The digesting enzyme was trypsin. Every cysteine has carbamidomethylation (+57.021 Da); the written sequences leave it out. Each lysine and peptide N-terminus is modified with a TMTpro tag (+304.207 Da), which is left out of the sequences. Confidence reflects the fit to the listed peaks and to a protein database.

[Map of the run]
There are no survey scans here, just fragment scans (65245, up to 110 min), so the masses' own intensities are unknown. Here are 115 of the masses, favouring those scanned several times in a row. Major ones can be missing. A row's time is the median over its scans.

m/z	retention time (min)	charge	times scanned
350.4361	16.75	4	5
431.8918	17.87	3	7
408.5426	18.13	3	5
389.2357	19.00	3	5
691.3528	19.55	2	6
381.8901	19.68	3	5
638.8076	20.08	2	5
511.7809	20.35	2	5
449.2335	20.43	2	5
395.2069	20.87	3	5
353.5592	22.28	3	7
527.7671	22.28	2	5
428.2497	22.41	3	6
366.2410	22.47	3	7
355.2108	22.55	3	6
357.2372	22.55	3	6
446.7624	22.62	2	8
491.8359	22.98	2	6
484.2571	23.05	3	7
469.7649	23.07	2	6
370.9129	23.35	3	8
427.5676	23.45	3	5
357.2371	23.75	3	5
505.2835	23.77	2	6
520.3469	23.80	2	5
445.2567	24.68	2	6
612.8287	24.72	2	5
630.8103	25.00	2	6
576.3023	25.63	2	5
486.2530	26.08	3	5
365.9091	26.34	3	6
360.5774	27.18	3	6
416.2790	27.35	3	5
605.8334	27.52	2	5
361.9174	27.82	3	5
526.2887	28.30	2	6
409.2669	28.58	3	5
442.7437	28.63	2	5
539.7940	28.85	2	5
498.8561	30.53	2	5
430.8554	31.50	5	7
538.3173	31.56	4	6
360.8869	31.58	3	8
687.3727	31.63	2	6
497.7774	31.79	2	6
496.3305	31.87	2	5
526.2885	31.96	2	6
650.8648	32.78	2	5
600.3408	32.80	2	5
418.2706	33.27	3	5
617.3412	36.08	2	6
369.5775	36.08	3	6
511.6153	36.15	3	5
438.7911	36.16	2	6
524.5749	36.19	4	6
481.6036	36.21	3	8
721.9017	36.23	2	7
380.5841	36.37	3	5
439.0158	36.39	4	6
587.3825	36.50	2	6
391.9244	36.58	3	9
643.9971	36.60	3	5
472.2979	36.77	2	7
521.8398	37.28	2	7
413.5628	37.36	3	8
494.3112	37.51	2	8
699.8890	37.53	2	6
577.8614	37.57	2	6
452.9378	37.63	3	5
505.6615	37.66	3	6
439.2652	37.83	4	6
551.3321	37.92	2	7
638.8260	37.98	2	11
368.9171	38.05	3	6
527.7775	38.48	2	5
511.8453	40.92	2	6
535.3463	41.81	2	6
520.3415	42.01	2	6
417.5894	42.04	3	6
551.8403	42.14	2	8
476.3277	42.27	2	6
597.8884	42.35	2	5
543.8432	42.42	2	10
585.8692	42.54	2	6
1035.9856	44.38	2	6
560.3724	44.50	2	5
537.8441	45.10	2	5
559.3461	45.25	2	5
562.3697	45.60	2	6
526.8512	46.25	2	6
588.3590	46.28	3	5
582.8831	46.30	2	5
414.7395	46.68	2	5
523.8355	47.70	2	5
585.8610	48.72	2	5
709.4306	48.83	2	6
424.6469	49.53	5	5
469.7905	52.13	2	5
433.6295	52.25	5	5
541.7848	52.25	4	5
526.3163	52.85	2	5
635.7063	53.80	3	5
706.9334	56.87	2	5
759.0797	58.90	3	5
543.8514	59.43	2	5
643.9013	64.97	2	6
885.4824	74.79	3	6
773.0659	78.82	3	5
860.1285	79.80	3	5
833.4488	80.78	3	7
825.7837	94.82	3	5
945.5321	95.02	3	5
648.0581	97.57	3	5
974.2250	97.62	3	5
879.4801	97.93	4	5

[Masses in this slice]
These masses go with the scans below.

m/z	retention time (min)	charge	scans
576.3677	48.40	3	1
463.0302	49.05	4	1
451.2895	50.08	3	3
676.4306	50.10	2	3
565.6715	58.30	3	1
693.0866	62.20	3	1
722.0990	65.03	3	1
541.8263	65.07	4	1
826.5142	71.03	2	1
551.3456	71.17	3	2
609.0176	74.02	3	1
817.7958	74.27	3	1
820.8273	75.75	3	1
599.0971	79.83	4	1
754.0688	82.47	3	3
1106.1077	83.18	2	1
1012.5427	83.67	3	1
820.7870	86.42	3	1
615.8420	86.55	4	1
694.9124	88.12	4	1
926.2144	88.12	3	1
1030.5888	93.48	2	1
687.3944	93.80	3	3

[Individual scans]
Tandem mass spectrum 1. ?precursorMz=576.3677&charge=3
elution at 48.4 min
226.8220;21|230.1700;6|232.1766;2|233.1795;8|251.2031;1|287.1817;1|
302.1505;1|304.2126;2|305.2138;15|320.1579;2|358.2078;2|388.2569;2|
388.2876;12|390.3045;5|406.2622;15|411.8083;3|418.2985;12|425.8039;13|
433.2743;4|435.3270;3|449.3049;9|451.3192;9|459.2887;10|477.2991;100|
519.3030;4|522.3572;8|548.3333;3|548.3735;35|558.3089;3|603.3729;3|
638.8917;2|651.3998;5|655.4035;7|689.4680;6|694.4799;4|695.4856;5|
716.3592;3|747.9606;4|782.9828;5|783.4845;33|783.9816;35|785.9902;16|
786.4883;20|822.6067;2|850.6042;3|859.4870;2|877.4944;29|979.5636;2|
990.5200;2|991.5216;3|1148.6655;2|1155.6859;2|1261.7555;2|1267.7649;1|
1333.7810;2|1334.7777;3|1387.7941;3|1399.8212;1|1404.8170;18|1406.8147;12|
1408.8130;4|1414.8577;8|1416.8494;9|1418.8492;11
Leading candidate: LKPEEAK, likely
Annotated peaks: 451.32 [y1 +K] | 522.36 [y2 +A] | 651.40 [y3 +E] | 877.49 [y5 +PE] | 655.40 [y6++ +K] | 418.30 [b1 +L] | 850.60 [b2 +K] | 425.80 [b2++] | 603.37 [b5++ +PEE] | 638.89 [b6++ +A] | 859.49 [y5-H2O] | 390.30 [a1] | 822.61 [a2] | 305.21 [whole tag]

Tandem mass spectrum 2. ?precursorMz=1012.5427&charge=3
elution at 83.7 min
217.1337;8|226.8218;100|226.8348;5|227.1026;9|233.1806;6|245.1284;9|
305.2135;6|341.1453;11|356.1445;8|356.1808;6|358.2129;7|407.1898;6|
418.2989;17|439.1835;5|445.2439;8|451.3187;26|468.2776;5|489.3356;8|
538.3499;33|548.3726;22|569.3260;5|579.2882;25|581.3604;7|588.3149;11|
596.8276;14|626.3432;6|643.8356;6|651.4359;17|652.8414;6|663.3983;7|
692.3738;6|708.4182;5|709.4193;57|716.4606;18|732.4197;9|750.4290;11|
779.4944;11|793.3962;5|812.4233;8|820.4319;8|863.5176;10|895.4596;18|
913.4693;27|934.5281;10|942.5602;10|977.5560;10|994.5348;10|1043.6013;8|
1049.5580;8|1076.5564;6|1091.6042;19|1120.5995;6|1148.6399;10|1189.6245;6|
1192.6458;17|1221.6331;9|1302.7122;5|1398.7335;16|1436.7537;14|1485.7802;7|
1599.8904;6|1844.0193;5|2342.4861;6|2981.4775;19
Leading candidate: LASSSLNNTPFLSPEETYQLSK with an M+1 precursor, near certain
Annotated peaks: 451.32 [y1 +K] | 538.35 [y2 +S] | 651.44 [y3 +L] | 779.49 [y4 +Q] | 942.56 [y5 +Y] | 1043.60 [y6 +T] | 1398.73 [y9 +PEE] | 1485.78 [y10 +S] | 418.30 [b1 +L] | 489.34 [b2 +A] | 663.40 [b4 +SS] | 750.43 [b5 +S] | 863.52 [b6 +L] | 977.56 [b7 +N] | 1091.60 [b8 +N] | 1192.65 [b9 +T] | 1436.75 [b11 +PF] | 913.47 [y13-NH3++] | 1221.63 [y19-NH3++] | 732.42 [b5-H2O] | 548.37 [a3] | 356.14 [int. PEE] | 358.21 [int. PFL] | 445.24 [int. PFLS] | 305.21 [whole tag]

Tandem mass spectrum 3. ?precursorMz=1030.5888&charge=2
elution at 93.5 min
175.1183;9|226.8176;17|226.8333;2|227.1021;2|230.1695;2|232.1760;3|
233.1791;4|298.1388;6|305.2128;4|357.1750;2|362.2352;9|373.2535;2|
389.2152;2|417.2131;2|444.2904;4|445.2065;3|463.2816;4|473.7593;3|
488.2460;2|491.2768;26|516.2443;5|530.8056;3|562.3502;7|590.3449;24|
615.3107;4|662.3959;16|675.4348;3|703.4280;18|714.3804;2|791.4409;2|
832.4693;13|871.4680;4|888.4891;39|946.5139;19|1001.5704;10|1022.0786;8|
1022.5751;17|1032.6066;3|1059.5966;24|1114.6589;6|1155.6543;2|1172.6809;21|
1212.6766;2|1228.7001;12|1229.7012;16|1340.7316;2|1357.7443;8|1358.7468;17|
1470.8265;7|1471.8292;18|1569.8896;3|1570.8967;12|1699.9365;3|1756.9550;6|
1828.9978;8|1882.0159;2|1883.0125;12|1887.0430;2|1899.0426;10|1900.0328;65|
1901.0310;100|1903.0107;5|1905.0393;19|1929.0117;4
Leading candidate: GEVLENLIPEAFAVVR, near certain
Annotated peaks: 175.12 [y1 +R] | 373.25 [y3 +VV] | 444.29 [y4 +A] | 662.40 [y6 +AF] | 791.44 [y7 +E] | 888.49 [y8 +P] | 1001.57 [y9 +I] | 1114.66 [y10 +L] | 1228.70 [y11 +N] | 1357.74 [y12 +E] | 1470.83 [y13 +L] | 1569.89 [y14 +V] | 362.24 [b1 +G] | 491.28 [b2 +E] | 590.34 [b3 +V] | 703.43 [b4 +L] | 832.47 [b5 +E] | 946.51 [b6 +N] | 1059.60 [b7 +L] | 1172.68 [b8 +I] | 871.47 [y8-NH3] | 1155.65 [b8-NH3] | 463.28 [a2] | 562.35 [a3] | 675.43 [a4] | 1022.08 [precursor-NH3++] | 227.10 [int. PE] | 298.14 [int. PEA] | 357.18 [int. LEN] | 389.22 [int. AFAV] | 445.21 [int. PEAF] | 516.24 [int. PEAFA] | 615.31 [int. PEAFAV] | 305.21 [whole tag] | 1022.58 [precursor-NH3++ M+1] | 1229.70 [y11 M+1]

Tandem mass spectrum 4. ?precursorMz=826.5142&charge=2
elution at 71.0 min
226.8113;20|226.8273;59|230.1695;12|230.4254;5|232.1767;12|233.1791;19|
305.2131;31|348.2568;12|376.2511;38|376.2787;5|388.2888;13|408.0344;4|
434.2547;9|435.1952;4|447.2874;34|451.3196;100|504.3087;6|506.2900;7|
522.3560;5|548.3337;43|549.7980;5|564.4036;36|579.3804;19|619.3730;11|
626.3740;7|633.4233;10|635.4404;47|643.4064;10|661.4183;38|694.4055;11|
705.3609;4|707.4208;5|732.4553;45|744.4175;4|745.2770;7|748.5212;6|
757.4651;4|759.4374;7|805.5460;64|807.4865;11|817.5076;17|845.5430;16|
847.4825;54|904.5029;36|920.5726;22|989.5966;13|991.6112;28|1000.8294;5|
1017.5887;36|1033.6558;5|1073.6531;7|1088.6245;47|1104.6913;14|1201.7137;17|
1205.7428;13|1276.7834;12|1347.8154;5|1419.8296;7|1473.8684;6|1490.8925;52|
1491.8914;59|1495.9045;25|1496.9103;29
Leading candidate: AATIADGIAIK, near certain
Annotated peaks: 451.32 [y1 +K] | 564.40 [y2 +I] | 635.44 [y3 +A] | 748.52 [y4 +I] | 805.55 [y5 +G] | 920.57 [y6 +D] | 991.61 [y7 +A] | 1104.69 [y8 +I] | 1205.74 [y9 +T] | 1276.78 [y10 +A] | 376.25 [b1 +A] | 447.29 [b2 +A] | 548.33 [b3 +T] | 661.42 [b4 +I] | 732.46 [b5 +A] | 847.48 [b6 +D] | 904.50 [b7 +G] | 1017.59 [b8 +I] | 1088.62 [b9 +A] | 1201.71 [b10 +I] | 643.41 [b4-H2O] | 348.26 [a1] | 633.42 [a4] | 989.60 [a8] | 817.51 [precursor-H2O++] | 305.21 [whole tag]

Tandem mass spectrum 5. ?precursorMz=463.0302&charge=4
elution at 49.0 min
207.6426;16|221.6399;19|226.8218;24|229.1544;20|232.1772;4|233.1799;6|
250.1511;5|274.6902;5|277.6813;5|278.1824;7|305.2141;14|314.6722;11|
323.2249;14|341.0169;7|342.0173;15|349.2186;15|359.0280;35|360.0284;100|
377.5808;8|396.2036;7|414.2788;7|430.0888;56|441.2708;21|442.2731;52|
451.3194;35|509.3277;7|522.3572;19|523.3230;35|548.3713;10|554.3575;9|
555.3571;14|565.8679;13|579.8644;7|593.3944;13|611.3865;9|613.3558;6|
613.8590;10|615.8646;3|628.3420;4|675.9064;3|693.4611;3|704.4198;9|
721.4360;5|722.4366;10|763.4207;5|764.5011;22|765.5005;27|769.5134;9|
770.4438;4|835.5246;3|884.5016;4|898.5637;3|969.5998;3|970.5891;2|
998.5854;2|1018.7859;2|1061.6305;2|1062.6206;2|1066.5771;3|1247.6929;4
Leading candidate: HGEYLQIRPK, near certain
Annotated peaks: 451.32 [y1 +K] | 548.37 [y2 +P] | 274.69 [y2++] | 611.39 [y7++] | 675.91 [y8++ +E] | 704.42 [y9++ +G] | 442.27 [b1 +H] | 221.64 [b1++] | 250.15 [b2++ +G] | 628.34 [b3 +E] | 314.67 [b3++] | 396.20 [b4++ +Y] | 414.28 [a1] | 305.21 [whole tag]

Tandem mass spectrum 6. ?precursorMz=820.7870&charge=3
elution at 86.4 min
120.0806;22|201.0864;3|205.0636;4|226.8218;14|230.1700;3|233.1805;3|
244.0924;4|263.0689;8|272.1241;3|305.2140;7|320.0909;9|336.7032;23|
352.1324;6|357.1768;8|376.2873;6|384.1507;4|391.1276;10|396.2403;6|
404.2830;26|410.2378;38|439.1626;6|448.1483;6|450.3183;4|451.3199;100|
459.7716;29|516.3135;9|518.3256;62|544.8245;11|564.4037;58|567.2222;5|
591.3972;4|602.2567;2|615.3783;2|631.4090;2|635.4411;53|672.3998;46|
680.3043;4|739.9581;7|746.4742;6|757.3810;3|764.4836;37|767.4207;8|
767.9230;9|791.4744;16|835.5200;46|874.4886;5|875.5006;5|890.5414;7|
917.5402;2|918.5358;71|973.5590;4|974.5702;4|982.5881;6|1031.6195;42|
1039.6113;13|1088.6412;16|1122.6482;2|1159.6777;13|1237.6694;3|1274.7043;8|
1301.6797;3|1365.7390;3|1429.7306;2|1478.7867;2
Leading candidate: VNPGFVLGADM(ox)GFAEAIK, near certain
Annotated peaks: 451.32 [y1 +K] | 564.40 [y2 +I] | 635.44 [y3 +A] | 764.48 [y4 +E] | 835.52 [y5 +A] | 982.59 [y6 +F] | 1039.61 [y7 +G] | 1301.68 [y9 +DM(ox)] | 1429.73 [y11 +GA] | 404.28 [b1 +V] | 518.33 [b2 +N] | 615.38 [b3 +P] | 672.40 [b4 +G] | 918.54 [b6 +FV] | 1031.62 [b7 +L] | 1088.64 [b8 +G] | 1159.68 [b9 +A] | 1274.70 [b10 +D] | 746.47 [y4-H2O] | 1122.65 [y8-CH4SO] | 1237.67 [y9-CH4SO] | 1365.74 [y11-CH4SO] | 376.29 [a1] | 890.54 [a6] | 201.09 [int. AE] | 205.06 [int. M(ox)G] | 244.09 [int. GAD] | 263.07 [int. DM(ox)] | 272.12 [int. AEA] | 320.09 [int. DM(ox)G] | 352.13 [int. M(ox)GF] | 357.18 [int. LGAD] | 391.13 [int. GADM(ox)] | 120.08 [imm. F] | 305.21 [whole tag]

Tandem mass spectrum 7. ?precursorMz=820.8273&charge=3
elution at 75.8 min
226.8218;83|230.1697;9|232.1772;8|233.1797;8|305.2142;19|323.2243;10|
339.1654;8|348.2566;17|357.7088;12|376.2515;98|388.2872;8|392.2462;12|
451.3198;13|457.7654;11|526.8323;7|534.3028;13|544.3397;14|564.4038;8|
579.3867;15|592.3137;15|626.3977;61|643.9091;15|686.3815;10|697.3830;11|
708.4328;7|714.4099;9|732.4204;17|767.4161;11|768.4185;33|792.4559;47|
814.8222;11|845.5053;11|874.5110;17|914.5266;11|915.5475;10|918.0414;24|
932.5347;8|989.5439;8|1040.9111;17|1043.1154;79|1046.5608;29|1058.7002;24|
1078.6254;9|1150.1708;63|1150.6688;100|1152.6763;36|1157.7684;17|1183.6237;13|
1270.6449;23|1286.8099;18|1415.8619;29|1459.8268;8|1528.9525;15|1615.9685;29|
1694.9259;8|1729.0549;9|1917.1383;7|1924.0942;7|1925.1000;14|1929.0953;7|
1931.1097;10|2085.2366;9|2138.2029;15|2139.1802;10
Leading candidate: APASTLSLEEVKPQIIR, near certain
Annotated peaks: 626.40 [y5] | 1058.70 [y6 +K] | 1157.77 [y7 +V] | 579.39 [y7++] | 1286.81 [y8 +E] | 643.91 [y8++] | 1415.86 [y9 +E] | 708.43 [y9++] | 1615.97 [y11 +SL] | 1729.05 [y12 +L] | 915.55 [y13++ +T] | 1917.14 [y14 +S] | 2085.24 [y16 +PA] | 1043.12 [y16++] | 376.25 [b1 +A] | 544.34 [b3 +PA] | 732.42 [b5 +ST] | 845.51 [b6 +L] | 932.53 [b7 +S] | 918.04 [b12++] | 714.41 [b5-H2O] | 914.53 [b7-H2O] | 1078.63 [b15-NH3++] | 348.26 [a1] | 814.82 [precursor-H2O+++] | 305.21 [whole tag]
Further peaks fit a co-eluting peptide: AASYAPTLISHGDQVLPYVR (3+), giving 534.30 [y4] | 697.38 [b4] | 768.42 [b5] | 874.51 [y7] | 989.54 [y8] | 1046.56 [y9] | 1183.62 [y10] | 1270.64 [y11] | 1694.93 [y15]

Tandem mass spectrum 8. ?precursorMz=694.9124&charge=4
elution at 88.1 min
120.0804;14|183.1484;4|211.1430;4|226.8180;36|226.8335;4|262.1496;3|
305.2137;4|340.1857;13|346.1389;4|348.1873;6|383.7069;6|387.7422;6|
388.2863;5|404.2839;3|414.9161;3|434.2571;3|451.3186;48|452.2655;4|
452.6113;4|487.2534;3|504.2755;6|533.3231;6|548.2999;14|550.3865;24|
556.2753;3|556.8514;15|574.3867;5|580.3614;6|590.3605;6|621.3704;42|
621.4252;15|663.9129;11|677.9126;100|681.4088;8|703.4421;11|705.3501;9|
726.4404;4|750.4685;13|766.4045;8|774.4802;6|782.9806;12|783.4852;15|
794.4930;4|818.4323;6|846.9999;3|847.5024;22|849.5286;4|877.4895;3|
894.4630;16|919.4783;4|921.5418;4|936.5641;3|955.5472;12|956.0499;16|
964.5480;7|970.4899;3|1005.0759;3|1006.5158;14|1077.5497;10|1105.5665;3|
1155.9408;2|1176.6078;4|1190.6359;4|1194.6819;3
Leading candidate: EVFKELPLEFSVEAVK, near certain
Annotated peaks: 451.32 [y1 +K] | 550.39 [y2 +V] | 621.43 [y3 +A] | 750.47 [y4 +E] | 849.53 [y5 +V] | 936.56 [y6 +S] | 434.26 [b1 +E] | 533.32 [b2 +V] | 556.85 [b4++ +FK] | 621.37 [b5++ +E] | 677.91 [b6++ +L] | 726.44 [b7++ +P] | 782.98 [b8++ +L] | 847.50 [b9++ +E] | 964.55 [b11++ +FS] | 955.55 [b11-H2O++] | 1005.08 [b12-H2O++] | 183.15 [int. LP-CO] | 211.14 [int. LP] | 340.19 [int. ELP] | 487.25 [int. PLEF] | 120.08 [imm. F] | 305.21 [whole tag] | 783.49 [b8++ M+1] | 956.05 [b11-H2O++ M+1]
Further peaks fit a co-eluting peptide: NEFAQLASTINESLSR (3+), giving 262.15 [y2] | 548.30 [b2] | 705.35 [y6] | 766.40 [b4] | 818.43 [y7] | 894.46 [b5] | 919.48 [y8] | 1006.52 [y9] | 1077.55 [y10] | 1190.64 [y11]

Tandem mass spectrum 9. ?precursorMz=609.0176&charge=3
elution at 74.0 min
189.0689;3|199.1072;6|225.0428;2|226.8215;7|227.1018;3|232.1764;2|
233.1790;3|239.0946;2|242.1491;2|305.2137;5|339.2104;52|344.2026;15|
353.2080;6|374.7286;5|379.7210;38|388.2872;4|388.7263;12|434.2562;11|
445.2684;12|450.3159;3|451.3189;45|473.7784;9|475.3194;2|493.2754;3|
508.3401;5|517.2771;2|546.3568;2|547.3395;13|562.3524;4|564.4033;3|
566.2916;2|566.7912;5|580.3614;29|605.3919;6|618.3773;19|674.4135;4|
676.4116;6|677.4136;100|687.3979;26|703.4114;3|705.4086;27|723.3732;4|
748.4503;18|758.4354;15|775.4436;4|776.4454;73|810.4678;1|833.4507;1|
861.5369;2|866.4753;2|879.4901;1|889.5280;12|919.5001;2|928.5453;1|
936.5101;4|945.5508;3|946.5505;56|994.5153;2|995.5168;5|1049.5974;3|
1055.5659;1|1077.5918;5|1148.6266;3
Leading candidate: ELASALGMAPEK, near certain
Annotated peaks: 451.32 [y1 +K] | 580.36 [y2 +E] | 677.41 [y3 +P] | 339.21 [y3++] | 748.45 [y4 +A] | 374.73 [y4++] | 879.49 [y5 +M] | 936.51 [y6 +G] | 1049.60 [y7 +L] | 434.26 [b1 +E] | 547.34 [b2 +L] | 618.38 [b3 +A] | 705.41 [b4 +S] | 776.45 [b5 +A] | 889.53 [b6 +L] | 946.55 [b7 +G] | 1077.59 [b8 +M] | 1148.63 [b9 +A] | 562.35 [y2-H2O] | 687.40 [b4-H2O] | 758.44 [b5-H2O] | 928.55 [b7-H2O] | 861.54 [a6] | 189.07 [int. GM] | 199.11 [int. PE-CO] | 227.10 [int. PE] | 242.15 [int. ALG] | 305.21 [whole tag]
Further peaks fit a co-eluting peptide: AVAAGMNPMDLK (3+), giving 475.32 [b2] | 546.36 [b3] | 564.40 [y2] | 674.41 [b5] | 810.47 [y4] | 919.50 [b7]

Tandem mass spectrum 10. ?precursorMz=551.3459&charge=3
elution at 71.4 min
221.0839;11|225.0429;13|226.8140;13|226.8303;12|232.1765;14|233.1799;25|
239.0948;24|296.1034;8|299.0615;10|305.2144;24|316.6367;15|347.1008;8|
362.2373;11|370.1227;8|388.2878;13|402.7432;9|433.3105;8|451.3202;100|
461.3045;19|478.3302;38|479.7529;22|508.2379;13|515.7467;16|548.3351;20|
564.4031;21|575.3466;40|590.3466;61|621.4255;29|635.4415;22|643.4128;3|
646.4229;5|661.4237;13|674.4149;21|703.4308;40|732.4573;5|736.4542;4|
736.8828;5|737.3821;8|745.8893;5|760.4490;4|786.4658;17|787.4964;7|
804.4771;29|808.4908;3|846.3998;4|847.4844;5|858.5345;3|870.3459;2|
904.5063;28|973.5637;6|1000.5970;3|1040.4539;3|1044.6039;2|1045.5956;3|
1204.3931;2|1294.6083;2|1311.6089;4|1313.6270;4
Same neutral mass as scan 4, in a different charge state and at about the same time. Shared peaks include that scan's b3, b4, b5, b6, b7, y1, y2 and y3.
Leading candidate: AATIADGIAIK, near certain
Annotated peaks: 451.32 [y1 +K] | 564.40 [y2 +I] | 635.44 [y3 +A] | 548.34 [b3 +AAT] | 661.42 [b4 +I] | 732.46 [b5 +A] | 847.48 [b6 +D] | 904.51 [b7 +G] | 433.31 [y1-H2O] | 643.41 [b4-H2O] | 305.21 [whole tag]

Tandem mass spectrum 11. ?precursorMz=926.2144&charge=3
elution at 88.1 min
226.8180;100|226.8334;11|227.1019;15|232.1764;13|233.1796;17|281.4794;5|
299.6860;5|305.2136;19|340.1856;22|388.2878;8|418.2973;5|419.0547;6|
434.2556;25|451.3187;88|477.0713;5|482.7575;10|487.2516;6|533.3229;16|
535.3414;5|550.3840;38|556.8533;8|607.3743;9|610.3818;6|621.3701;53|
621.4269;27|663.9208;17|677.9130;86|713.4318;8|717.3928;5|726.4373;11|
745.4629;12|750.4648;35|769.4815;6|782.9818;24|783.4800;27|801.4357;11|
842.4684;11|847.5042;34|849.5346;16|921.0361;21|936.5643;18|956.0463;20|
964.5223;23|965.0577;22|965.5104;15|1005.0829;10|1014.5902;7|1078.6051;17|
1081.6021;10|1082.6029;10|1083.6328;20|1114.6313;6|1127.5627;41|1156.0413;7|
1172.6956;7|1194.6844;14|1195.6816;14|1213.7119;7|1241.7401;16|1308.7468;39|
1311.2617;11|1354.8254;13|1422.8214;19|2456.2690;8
Same neutral mass as scan 8, at another charge and at about the same time. Shared peaks include that scan's b8++, b9++, y1, y2, y3, y4, y5 and y6.
Leading candidate: EVFKELPLEFSVEAVK, near certain
Annotated peaks: 451.32 [y1 +K] | 550.38 [y2 +V] | 621.43 [y3 +A] | 750.46 [y4 +E] | 849.53 [y5 +V] | 936.56 [y6 +S] | 1083.63 [y7 +F] | 1422.82 [y10 +PLE] | 434.26 [b1 +E] | 533.32 [b2 +V] | 556.85 [b4++ +FK] | 1241.74 [b5 +E] | 621.37 [b5++] | 1354.83 [b6 +L] | 677.91 [b6++] | 726.44 [b7++ +P] | 782.98 [b8++ +L] | 847.50 [b9++ +E] | 921.04 [b10++ +F] | 1078.61 [b13++ +SVE] | 1308.75 [y9-NH3] | 956.05 [b11-NH3++] | 1005.08 [b12-H2O++] | 340.19 [int. ELP] | 487.25 [int. PLEF] | 305.21 [whole tag] | 783.48 [b8++ M+1]

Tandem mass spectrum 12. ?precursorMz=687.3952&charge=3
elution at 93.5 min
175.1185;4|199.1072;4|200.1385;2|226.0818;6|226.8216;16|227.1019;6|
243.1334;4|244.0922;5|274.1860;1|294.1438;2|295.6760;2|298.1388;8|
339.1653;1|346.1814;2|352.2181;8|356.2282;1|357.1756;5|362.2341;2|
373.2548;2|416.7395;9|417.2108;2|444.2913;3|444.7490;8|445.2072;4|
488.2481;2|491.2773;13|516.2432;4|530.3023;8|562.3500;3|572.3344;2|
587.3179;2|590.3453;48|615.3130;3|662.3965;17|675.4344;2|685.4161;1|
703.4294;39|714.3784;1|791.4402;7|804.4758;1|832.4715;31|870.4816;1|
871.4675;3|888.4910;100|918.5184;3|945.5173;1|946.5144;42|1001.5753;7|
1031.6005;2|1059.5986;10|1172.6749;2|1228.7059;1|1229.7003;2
Same neutral mass as scan 3, at another charge and at about the same time. Shared peaks include that scan's y1, y3, y4, y6, y7, y8, y9 and y11.
Leading candidate: GEVLENLIPEAFAVVR, near certain
Annotated peaks: 175.12 [y1 +R] | 274.19 [y2 +V] | 373.25 [y3 +V] | 444.29 [y4 +A] | 662.40 [y6 +AF] | 791.44 [y7 +E] | 888.49 [y8 +P] | 444.75 [y8++] | 1001.58 [y9 +I] | 1228.71 [y11 +NL] | 362.23 [b1 +G] | 491.28 [b2 +E] | 590.35 [b3 +V] | 703.43 [b4 +L] | 832.47 [b5 +E] | 946.51 [b6 +N] | 1059.60 [b7 +L] | 1172.67 [b8 +I] | 356.23 [y3-NH3] | 870.48 [y8-H2O] | 871.47 [y8-NH3] | 572.33 [b3-H2O] | 685.42 [b4-H2O] | 562.35 [a3] | 675.43 [a4] | 804.48 [a5] | 918.52 [a6] | 1031.60 [a7] | 199.11 [int. PE-CO] | 226.08 [int. EN-H2O] | 227.10 [int. PE] | 243.13 [int. LE] | 244.09 [int. EN] | 298.14 [int. PEA] | 339.17 [int. LEN-H2O] | 357.18 [int. LEN] | 445.21 [int. PEAF] | 516.24 [int. PEAFA] | 615.31 [int. PEAFAV] | 1229.70 [y11 M+1]

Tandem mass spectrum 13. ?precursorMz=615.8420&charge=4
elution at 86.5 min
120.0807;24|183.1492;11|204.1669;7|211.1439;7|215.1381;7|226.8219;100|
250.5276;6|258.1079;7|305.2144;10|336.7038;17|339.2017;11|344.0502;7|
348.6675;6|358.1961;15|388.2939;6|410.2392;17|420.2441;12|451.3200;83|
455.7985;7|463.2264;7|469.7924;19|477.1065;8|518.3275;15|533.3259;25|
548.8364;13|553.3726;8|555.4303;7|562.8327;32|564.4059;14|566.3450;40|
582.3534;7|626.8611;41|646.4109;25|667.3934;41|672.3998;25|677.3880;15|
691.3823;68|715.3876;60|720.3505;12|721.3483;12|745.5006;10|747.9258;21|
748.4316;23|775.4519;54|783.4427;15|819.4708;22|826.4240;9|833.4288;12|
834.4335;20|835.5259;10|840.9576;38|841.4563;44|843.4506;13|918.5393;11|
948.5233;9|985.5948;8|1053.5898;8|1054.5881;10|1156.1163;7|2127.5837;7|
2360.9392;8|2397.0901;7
Same neutral mass as scan 6, in a different charge state and at about the same time. Shared peaks include scan 6's b2, b4, b6, y1, y2 and y5.
Leading candidate: VNPGFVLGADM(ox)GFAEAIK, very likely
Annotated peaks: 451.32 [y1 +K] | 564.41 [y2 +I] | 835.53 [y5 +AEA] | 518.33 [b2 +VN] | 672.40 [b4 +PG] | 819.47 [b5 +F] | 918.54 [b6 +V] | 120.08 [imm. F] | 305.21 [whole tag]

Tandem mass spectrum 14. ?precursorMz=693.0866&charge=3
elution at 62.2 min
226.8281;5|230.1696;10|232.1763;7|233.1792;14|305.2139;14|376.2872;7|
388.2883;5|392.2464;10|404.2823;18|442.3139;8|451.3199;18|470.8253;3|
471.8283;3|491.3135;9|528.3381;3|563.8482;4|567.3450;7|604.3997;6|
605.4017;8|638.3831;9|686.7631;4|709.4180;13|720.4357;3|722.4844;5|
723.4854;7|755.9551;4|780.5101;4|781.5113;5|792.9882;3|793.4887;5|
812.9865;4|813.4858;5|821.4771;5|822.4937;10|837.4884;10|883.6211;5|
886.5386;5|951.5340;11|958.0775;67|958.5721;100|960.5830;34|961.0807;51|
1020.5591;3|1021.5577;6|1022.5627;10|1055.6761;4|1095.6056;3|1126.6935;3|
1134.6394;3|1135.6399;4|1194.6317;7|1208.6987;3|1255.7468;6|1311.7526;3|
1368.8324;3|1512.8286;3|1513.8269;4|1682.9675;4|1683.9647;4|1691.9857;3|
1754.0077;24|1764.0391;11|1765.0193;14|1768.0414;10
Leading candidate: VSIAFEDKQK, likely; or VSIAFEDQKK, long shot
These differ by one swap of neighbours.
Annotated peaks, assuming the first: 451.32 [y1 +K] | 1126.69 [y4 +DKQ] | 563.85 [y4++] | 1255.75 [y5 +E] | 837.49 [y9++] | 404.28 [b1 +V] | 491.31 [b2 +S] | 604.40 [b3 +I] | 822.49 [b5 +AF] | 951.53 [b6 +E] | 376.29 [a1] | 305.21 [whole tag]

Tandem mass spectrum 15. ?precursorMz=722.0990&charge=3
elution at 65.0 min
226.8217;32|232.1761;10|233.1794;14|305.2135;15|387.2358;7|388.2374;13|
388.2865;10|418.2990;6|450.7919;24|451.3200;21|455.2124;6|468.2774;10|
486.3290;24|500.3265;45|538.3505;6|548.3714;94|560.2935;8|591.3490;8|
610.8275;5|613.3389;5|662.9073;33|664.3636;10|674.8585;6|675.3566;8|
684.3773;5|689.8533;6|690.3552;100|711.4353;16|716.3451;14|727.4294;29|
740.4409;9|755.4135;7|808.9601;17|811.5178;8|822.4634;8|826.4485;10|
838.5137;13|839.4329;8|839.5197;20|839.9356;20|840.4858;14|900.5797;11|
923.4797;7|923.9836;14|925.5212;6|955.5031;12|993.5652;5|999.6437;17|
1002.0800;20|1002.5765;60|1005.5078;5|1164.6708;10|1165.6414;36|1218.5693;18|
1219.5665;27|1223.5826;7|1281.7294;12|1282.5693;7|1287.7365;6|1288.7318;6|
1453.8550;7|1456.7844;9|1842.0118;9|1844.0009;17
Leading candidate: YKVPLDEYPK, near certain
Annotated peaks: 451.32 [y1 +K] | 548.37 [y2 +P] | 711.44 [y3 +Y] | 955.50 [y5 +DE] | 1165.64 [y7 +PL] | 468.28 [b1 +Y] | 900.58 [b2 +K] | 450.79 [b2++] | 999.64 [b3 +V] | 500.33 [b3++] | 662.91 [b6++ +PLD] | 1453.86 [b7 +E] | 727.43 [b7++] | 808.96 [b8++ +Y] | 822.46 [y4-H2O] | 455.21 [int. PLDE] | 305.21 [whole tag]

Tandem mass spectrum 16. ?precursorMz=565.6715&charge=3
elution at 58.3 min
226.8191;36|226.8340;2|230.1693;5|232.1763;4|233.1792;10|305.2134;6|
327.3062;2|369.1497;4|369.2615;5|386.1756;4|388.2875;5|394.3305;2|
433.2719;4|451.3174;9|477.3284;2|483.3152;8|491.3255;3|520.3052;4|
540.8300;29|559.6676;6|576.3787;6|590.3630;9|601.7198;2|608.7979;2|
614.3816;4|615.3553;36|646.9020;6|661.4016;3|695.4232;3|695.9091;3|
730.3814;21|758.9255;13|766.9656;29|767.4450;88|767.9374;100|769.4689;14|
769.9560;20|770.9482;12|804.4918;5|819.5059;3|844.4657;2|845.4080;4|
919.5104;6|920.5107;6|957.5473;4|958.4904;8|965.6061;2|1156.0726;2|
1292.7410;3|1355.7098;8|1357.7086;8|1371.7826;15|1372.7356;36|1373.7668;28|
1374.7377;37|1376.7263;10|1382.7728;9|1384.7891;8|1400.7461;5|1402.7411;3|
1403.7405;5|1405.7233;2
Leading candidate: KLDDVLNNR, near certain
Annotated peaks: 615.36 [y5] | 730.38 [y6 +D] | 845.41 [y7 +D] | 958.49 [y8 +L] | 369.26 [b1++ +K] | 483.32 [b3++ +LD] | 540.83 [b4++ +D] | 590.36 [b5++ +V] | 646.90 [b6++ +L] | 386.18 [y3-NH3] | 559.67 [precursor-H2O+++] | 305.21 [whole tag]

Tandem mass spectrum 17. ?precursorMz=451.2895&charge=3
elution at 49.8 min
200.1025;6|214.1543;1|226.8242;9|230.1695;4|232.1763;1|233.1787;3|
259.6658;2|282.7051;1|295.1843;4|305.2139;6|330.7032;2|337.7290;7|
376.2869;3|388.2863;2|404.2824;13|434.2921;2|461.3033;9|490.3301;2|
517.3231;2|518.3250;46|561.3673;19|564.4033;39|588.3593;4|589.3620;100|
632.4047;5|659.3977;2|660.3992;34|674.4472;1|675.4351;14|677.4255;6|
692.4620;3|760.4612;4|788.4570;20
Leading candidate: VGGAAQIK, near certain
Annotated peaks: 564.40 [y2 +IK] | 282.71 [y2++] | 692.46 [y3 +Q] | 404.28 [b1 +V] | 461.30 [b2 +G] | 518.33 [b3 +G] | 589.36 [b4 +A] | 660.40 [b5 +A] | 788.46 [b6 +Q] | 434.29 [y1-NH3] | 674.45 [y3-H2O] | 675.44 [y3-NH3] | 376.29 [a1] | 490.33 [a3] | 561.37 [a4] | 632.40 [a5] | 760.46 [a6] | 200.10 [int. AQ] | 305.21 [whole tag]

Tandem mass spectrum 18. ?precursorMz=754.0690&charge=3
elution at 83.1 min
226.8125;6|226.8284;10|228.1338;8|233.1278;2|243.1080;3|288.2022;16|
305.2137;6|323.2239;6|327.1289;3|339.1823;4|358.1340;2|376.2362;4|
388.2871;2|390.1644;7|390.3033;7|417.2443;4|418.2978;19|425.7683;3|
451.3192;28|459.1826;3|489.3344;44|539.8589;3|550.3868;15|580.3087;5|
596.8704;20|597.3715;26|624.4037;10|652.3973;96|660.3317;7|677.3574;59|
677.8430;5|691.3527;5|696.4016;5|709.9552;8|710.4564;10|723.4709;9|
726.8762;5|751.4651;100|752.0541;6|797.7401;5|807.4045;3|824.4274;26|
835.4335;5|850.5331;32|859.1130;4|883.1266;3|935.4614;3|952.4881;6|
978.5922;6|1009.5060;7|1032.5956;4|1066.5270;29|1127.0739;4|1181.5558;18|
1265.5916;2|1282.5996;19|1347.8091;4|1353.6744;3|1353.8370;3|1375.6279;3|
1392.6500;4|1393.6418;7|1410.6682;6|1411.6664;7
Leading candidate: IAYVVQTN(deam)GGQFPYELR, near certain
Annotated peaks: 288.20 [y2 +LR] | 417.24 [y3 +E] | 580.31 [y4 +Y] | 677.36 [y5 +P] | 339.18 [y5++] | 824.43 [y6 +F] | 952.49 [y7 +Q] | 1009.51 [y8 +G] | 1066.53 [y9 +G] | 1181.56 [y10 +N(deam)] | 1282.60 [y11 +T] | 1410.67 [y12 +Q] | 418.30 [b1 +I] | 489.33 [b2 +A] | 652.40 [b3 +Y] | 751.47 [b4 +V] | 850.53 [b5 +V] | 978.59 [b6 +Q] | 660.33 [y5-NH3] | 807.40 [y6-NH3] | 935.46 [y7-NH3] | 1392.65 [y12-H2O] | 1393.64 [y12-NH3] | 390.30 [a1] | 624.40 [a3] | 723.47 [a4] | 228.13 [int. VQ] | 243.11 [int. GGQ] | 358.13 [int. N(deam)GGQ] | 390.16 [int. PYE] | 305.21 [whole tag] | 1411.67 [y12 M+1]

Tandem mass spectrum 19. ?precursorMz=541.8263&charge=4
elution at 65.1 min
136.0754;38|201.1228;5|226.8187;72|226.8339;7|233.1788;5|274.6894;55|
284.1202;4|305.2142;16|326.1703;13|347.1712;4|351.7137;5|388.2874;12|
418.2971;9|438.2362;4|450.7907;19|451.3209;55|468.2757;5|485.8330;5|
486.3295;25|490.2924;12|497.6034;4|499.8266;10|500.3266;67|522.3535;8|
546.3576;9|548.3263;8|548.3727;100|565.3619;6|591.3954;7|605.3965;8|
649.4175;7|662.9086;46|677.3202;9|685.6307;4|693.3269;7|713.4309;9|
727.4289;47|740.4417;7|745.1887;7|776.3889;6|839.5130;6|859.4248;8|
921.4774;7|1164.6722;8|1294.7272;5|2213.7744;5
Same neutral mass as scan 15, in a different charge state and at about the same time. The peaks in common include scan 15's b1, b2++, b3++, b6++, b7++, y1 and y2.
Leading candidate: YKVPLDEYPK, near certain
Annotated peaks: 451.32 [y1 +K] | 548.37 [y2 +P] | 274.69 [y2++] | 468.28 [b1 +Y] | 450.79 [b2++ +K] | 500.33 [b3++ +V] | 605.40 [b5++ +PL] | 662.91 [b6++ +D] | 727.43 [b7++ +E] | 326.17 [int. PLD] | 136.08 [imm. Y] | 305.21 [whole tag]

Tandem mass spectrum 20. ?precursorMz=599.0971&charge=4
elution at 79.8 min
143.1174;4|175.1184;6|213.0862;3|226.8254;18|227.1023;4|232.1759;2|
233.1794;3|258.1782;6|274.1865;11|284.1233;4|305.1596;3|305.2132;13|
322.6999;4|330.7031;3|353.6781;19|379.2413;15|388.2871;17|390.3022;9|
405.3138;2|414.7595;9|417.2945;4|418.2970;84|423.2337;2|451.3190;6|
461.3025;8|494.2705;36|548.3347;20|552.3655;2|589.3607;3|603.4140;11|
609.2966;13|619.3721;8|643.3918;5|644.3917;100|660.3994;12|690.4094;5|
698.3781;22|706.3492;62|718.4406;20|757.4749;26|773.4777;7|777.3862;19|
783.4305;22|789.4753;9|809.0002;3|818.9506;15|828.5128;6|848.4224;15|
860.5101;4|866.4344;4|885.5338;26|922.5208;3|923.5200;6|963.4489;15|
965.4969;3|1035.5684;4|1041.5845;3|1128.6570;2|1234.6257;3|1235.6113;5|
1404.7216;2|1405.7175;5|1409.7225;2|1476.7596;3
Leading candidate: IPELAGIKDAAPDATFR, near certain
Annotated peaks: 175.12 [y1 +R] | 423.23 [y3 +TF] | 494.27 [y4 +A] | 609.30 [y5 +D] | 706.35 [y6 +P] | 353.68 [y6++] | 777.39 [y7 +A] | 848.42 [y8 +A] | 963.45 [y9 +D] | 698.38 [y10++ +K] | 783.43 [y12++ +GI] | 818.95 [y13++ +A] | 418.30 [b1 +I] | 644.39 [b3 +PE] | 757.47 [b4 +L] | 828.51 [b5 +A] | 885.53 [b6 +G] | 773.48 [b9++ +IKD] | 809.00 [b10++ +A] | 305.16 [y2-NH3] | 390.30 [a1] | 213.09 [int. PD] | 227.10 [int. PE] | 284.12 [int. APD] | 548.33 [int. KD] | 603.41 [int. GIK] | 619.37 [int. KDA] | 690.41 [int. KDAA] | 718.44 [int. GIKD] | 305.21 [whole tag]

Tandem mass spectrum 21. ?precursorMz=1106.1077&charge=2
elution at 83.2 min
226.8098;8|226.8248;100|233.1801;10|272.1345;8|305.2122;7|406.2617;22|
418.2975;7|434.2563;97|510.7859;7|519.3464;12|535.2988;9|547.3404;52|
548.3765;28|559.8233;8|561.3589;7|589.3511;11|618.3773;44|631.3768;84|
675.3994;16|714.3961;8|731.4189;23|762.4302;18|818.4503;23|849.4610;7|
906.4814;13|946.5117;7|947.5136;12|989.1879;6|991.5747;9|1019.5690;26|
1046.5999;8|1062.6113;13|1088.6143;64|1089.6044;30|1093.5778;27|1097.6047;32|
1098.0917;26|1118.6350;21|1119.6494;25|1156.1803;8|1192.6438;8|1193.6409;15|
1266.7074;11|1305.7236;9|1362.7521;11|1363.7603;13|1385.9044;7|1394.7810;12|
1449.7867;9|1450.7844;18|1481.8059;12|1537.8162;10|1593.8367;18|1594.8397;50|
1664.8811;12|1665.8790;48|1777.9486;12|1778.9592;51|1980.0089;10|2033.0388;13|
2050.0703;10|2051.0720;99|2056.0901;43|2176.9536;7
Leading candidate: ELAGSSGLVFQSPVFVNR, near certain
Annotated peaks: 535.30 [y4] | 731.42 [y6 +PV] | 818.45 [y7 +S] | 946.51 [y8 +Q] | 1093.58 [y9 +F] | 1192.64 [y10 +V] | 1305.72 [y11 +L] | 1362.75 [y12 +G] | 1449.79 [y13 +S] | 1593.84 [y15 +GS] | 1664.88 [y16 +A] | 1777.95 [y17 +L] | 434.26 [b1 +E] | 547.34 [b2 +L] | 618.38 [b3 +A] | 675.40 [b4 +G] | 762.43 [b5 +S] | 849.46 [b6 +S] | 906.48 [b7 +G] | 1019.57 [b8 +L] | 1118.64 [b9 +V] | 272.13 [y2-NH3] | 714.40 [y6-NH3] | 406.26 [a1] | 519.35 [a2] | 991.57 [a8] | 305.21 [whole tag] | 1363.76 [y12 M+1]

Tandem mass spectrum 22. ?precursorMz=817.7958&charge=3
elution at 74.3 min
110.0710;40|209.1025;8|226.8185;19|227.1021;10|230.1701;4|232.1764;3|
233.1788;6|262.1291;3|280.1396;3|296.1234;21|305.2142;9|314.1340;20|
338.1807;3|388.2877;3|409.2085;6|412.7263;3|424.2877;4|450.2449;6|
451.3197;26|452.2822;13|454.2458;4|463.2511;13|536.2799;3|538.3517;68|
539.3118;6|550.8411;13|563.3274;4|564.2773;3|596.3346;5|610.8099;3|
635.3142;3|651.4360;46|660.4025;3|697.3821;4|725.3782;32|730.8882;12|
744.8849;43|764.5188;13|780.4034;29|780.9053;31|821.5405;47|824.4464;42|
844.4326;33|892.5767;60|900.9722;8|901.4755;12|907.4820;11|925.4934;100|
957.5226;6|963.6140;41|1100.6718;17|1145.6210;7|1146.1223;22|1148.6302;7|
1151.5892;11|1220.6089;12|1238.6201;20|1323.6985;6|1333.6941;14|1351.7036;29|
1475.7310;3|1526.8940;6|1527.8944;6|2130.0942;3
Leading candidate: FSGEVTPESLHAAGLISK, near certain
Annotated peaks: 451.32 [y1 +K] | 538.35 [y2 +S] | 651.44 [y3 +I] | 764.52 [y4 +L] | 821.54 [y5 +G] | 892.58 [y6 +A] | 963.61 [y7 +A] | 1100.67 [y8 +H] | 550.84 [y8++] | 1526.89 [y12] | 452.28 [b1 +F] | 539.31 [b2 +S] | 596.33 [b3 +G] | 725.38 [b4 +E] | 824.45 [b5 +V] | 925.49 [b6 +T] | 1151.59 [b8 +PE] | 1238.62 [b9 +S] | 1351.70 [b10 +L] | 744.88 [b11++ +H] | 780.40 [b12++ +A] | 844.43 [b14++ +AG] | 900.97 [b15++ +L] | 957.52 [b16++ +I] | 907.48 [b6-H2O] | 1220.61 [b9-H2O] | 1333.69 [b10-H2O] | 424.29 [a1] | 697.38 [a4] | 209.10 [int. HA] | 227.10 [int. PE] | 280.14 [int. HAA] | 296.12 [int. PES-H2O] | 314.13 [int. PES] | 338.18 [int. SLH] | 564.28 [int. PESLH] | 635.31 [int. PESLHA] | 110.07 [imm. H] | 305.21 [whole tag] | 780.91 [b12++ M+1] | 901.48 [b15++ M+1] | 1527.89 [y12 M+1]

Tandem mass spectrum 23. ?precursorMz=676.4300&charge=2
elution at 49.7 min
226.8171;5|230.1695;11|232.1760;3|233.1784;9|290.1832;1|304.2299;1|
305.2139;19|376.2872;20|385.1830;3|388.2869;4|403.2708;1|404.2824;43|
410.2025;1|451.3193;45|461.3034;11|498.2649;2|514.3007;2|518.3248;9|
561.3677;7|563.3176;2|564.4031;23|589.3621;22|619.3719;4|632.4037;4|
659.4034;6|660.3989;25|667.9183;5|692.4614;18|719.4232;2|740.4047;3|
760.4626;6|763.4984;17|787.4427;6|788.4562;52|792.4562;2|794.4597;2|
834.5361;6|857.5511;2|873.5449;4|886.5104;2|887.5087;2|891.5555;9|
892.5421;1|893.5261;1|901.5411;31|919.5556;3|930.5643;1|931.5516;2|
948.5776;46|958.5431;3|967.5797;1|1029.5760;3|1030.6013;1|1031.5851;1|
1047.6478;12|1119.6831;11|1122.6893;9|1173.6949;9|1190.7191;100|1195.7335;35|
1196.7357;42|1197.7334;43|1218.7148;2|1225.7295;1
The same neutral mass as scan 17, at another charge and at about the same time. Recurring here: that scan's b1, b2, b3, b4, b5, b6, y2 and y3.
Leading candidate: VGGAAQIK, near certain
Annotated peaks: 451.32 [y1 +K] | 564.40 [y2 +I] | 692.46 [y3 +Q] | 763.50 [y4 +A] | 834.54 [y5 +A] | 891.56 [y6 +G] | 948.58 [y7 +G] | 404.28 [b1 +V] | 461.30 [b2 +G] | 518.32 [b3 +G] | 589.36 [b4 +A] | 660.40 [b5 +A] | 788.46 [b6 +Q] | 901.54 [b7 +I] | 931.55 [y7-NH3] | 376.29 [a1] | 561.37 [a4] | 632.40 [a5] | 760.46 [a6] | 873.54 [a7] | 667.92 [precursor-NH3++] | 305.21 [whole tag]

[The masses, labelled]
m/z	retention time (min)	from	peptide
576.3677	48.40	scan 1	LKPEEAK (uncertain)
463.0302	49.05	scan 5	HGEYLQIRPK
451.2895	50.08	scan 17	VGGAAQIK
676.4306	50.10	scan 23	VGGAAQIK
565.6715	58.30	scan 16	KLDDVLNNR
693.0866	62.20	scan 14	VSIAFEDKQK (uncertain)
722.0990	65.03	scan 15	YKVPLDEYPK
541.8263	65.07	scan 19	YKVPLDEYPK
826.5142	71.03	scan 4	AATIADGIAIK
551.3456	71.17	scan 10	AATIADGIAIK
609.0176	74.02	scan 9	ELASALGMAPEK
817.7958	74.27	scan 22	FSGEVTPESLHAAGLISK
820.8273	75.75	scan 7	APASTLSLEEVKPQIIR
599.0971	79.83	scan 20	IPELAGIKDAAPDATFR
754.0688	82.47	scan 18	IAYVVQTN(deam)GGQFPYELR
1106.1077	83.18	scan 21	ELAGSSGLVFQSPVFVNR
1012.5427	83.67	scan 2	LASSSLNNTPFLSPEETYQLSK with an M+1 precursor
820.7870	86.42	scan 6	VNPGFVLGADM(ox)GFAEAIK
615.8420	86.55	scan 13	VNPGFVLGADM(ox)GFAEAIK
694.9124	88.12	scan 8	EVFKELPLEFSVEAVK
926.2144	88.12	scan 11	EVFKELPLEFSVEAVK
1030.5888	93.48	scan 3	GEVLENLIPEAFAVVR
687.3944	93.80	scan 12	GEVLENLIPEAFAVVR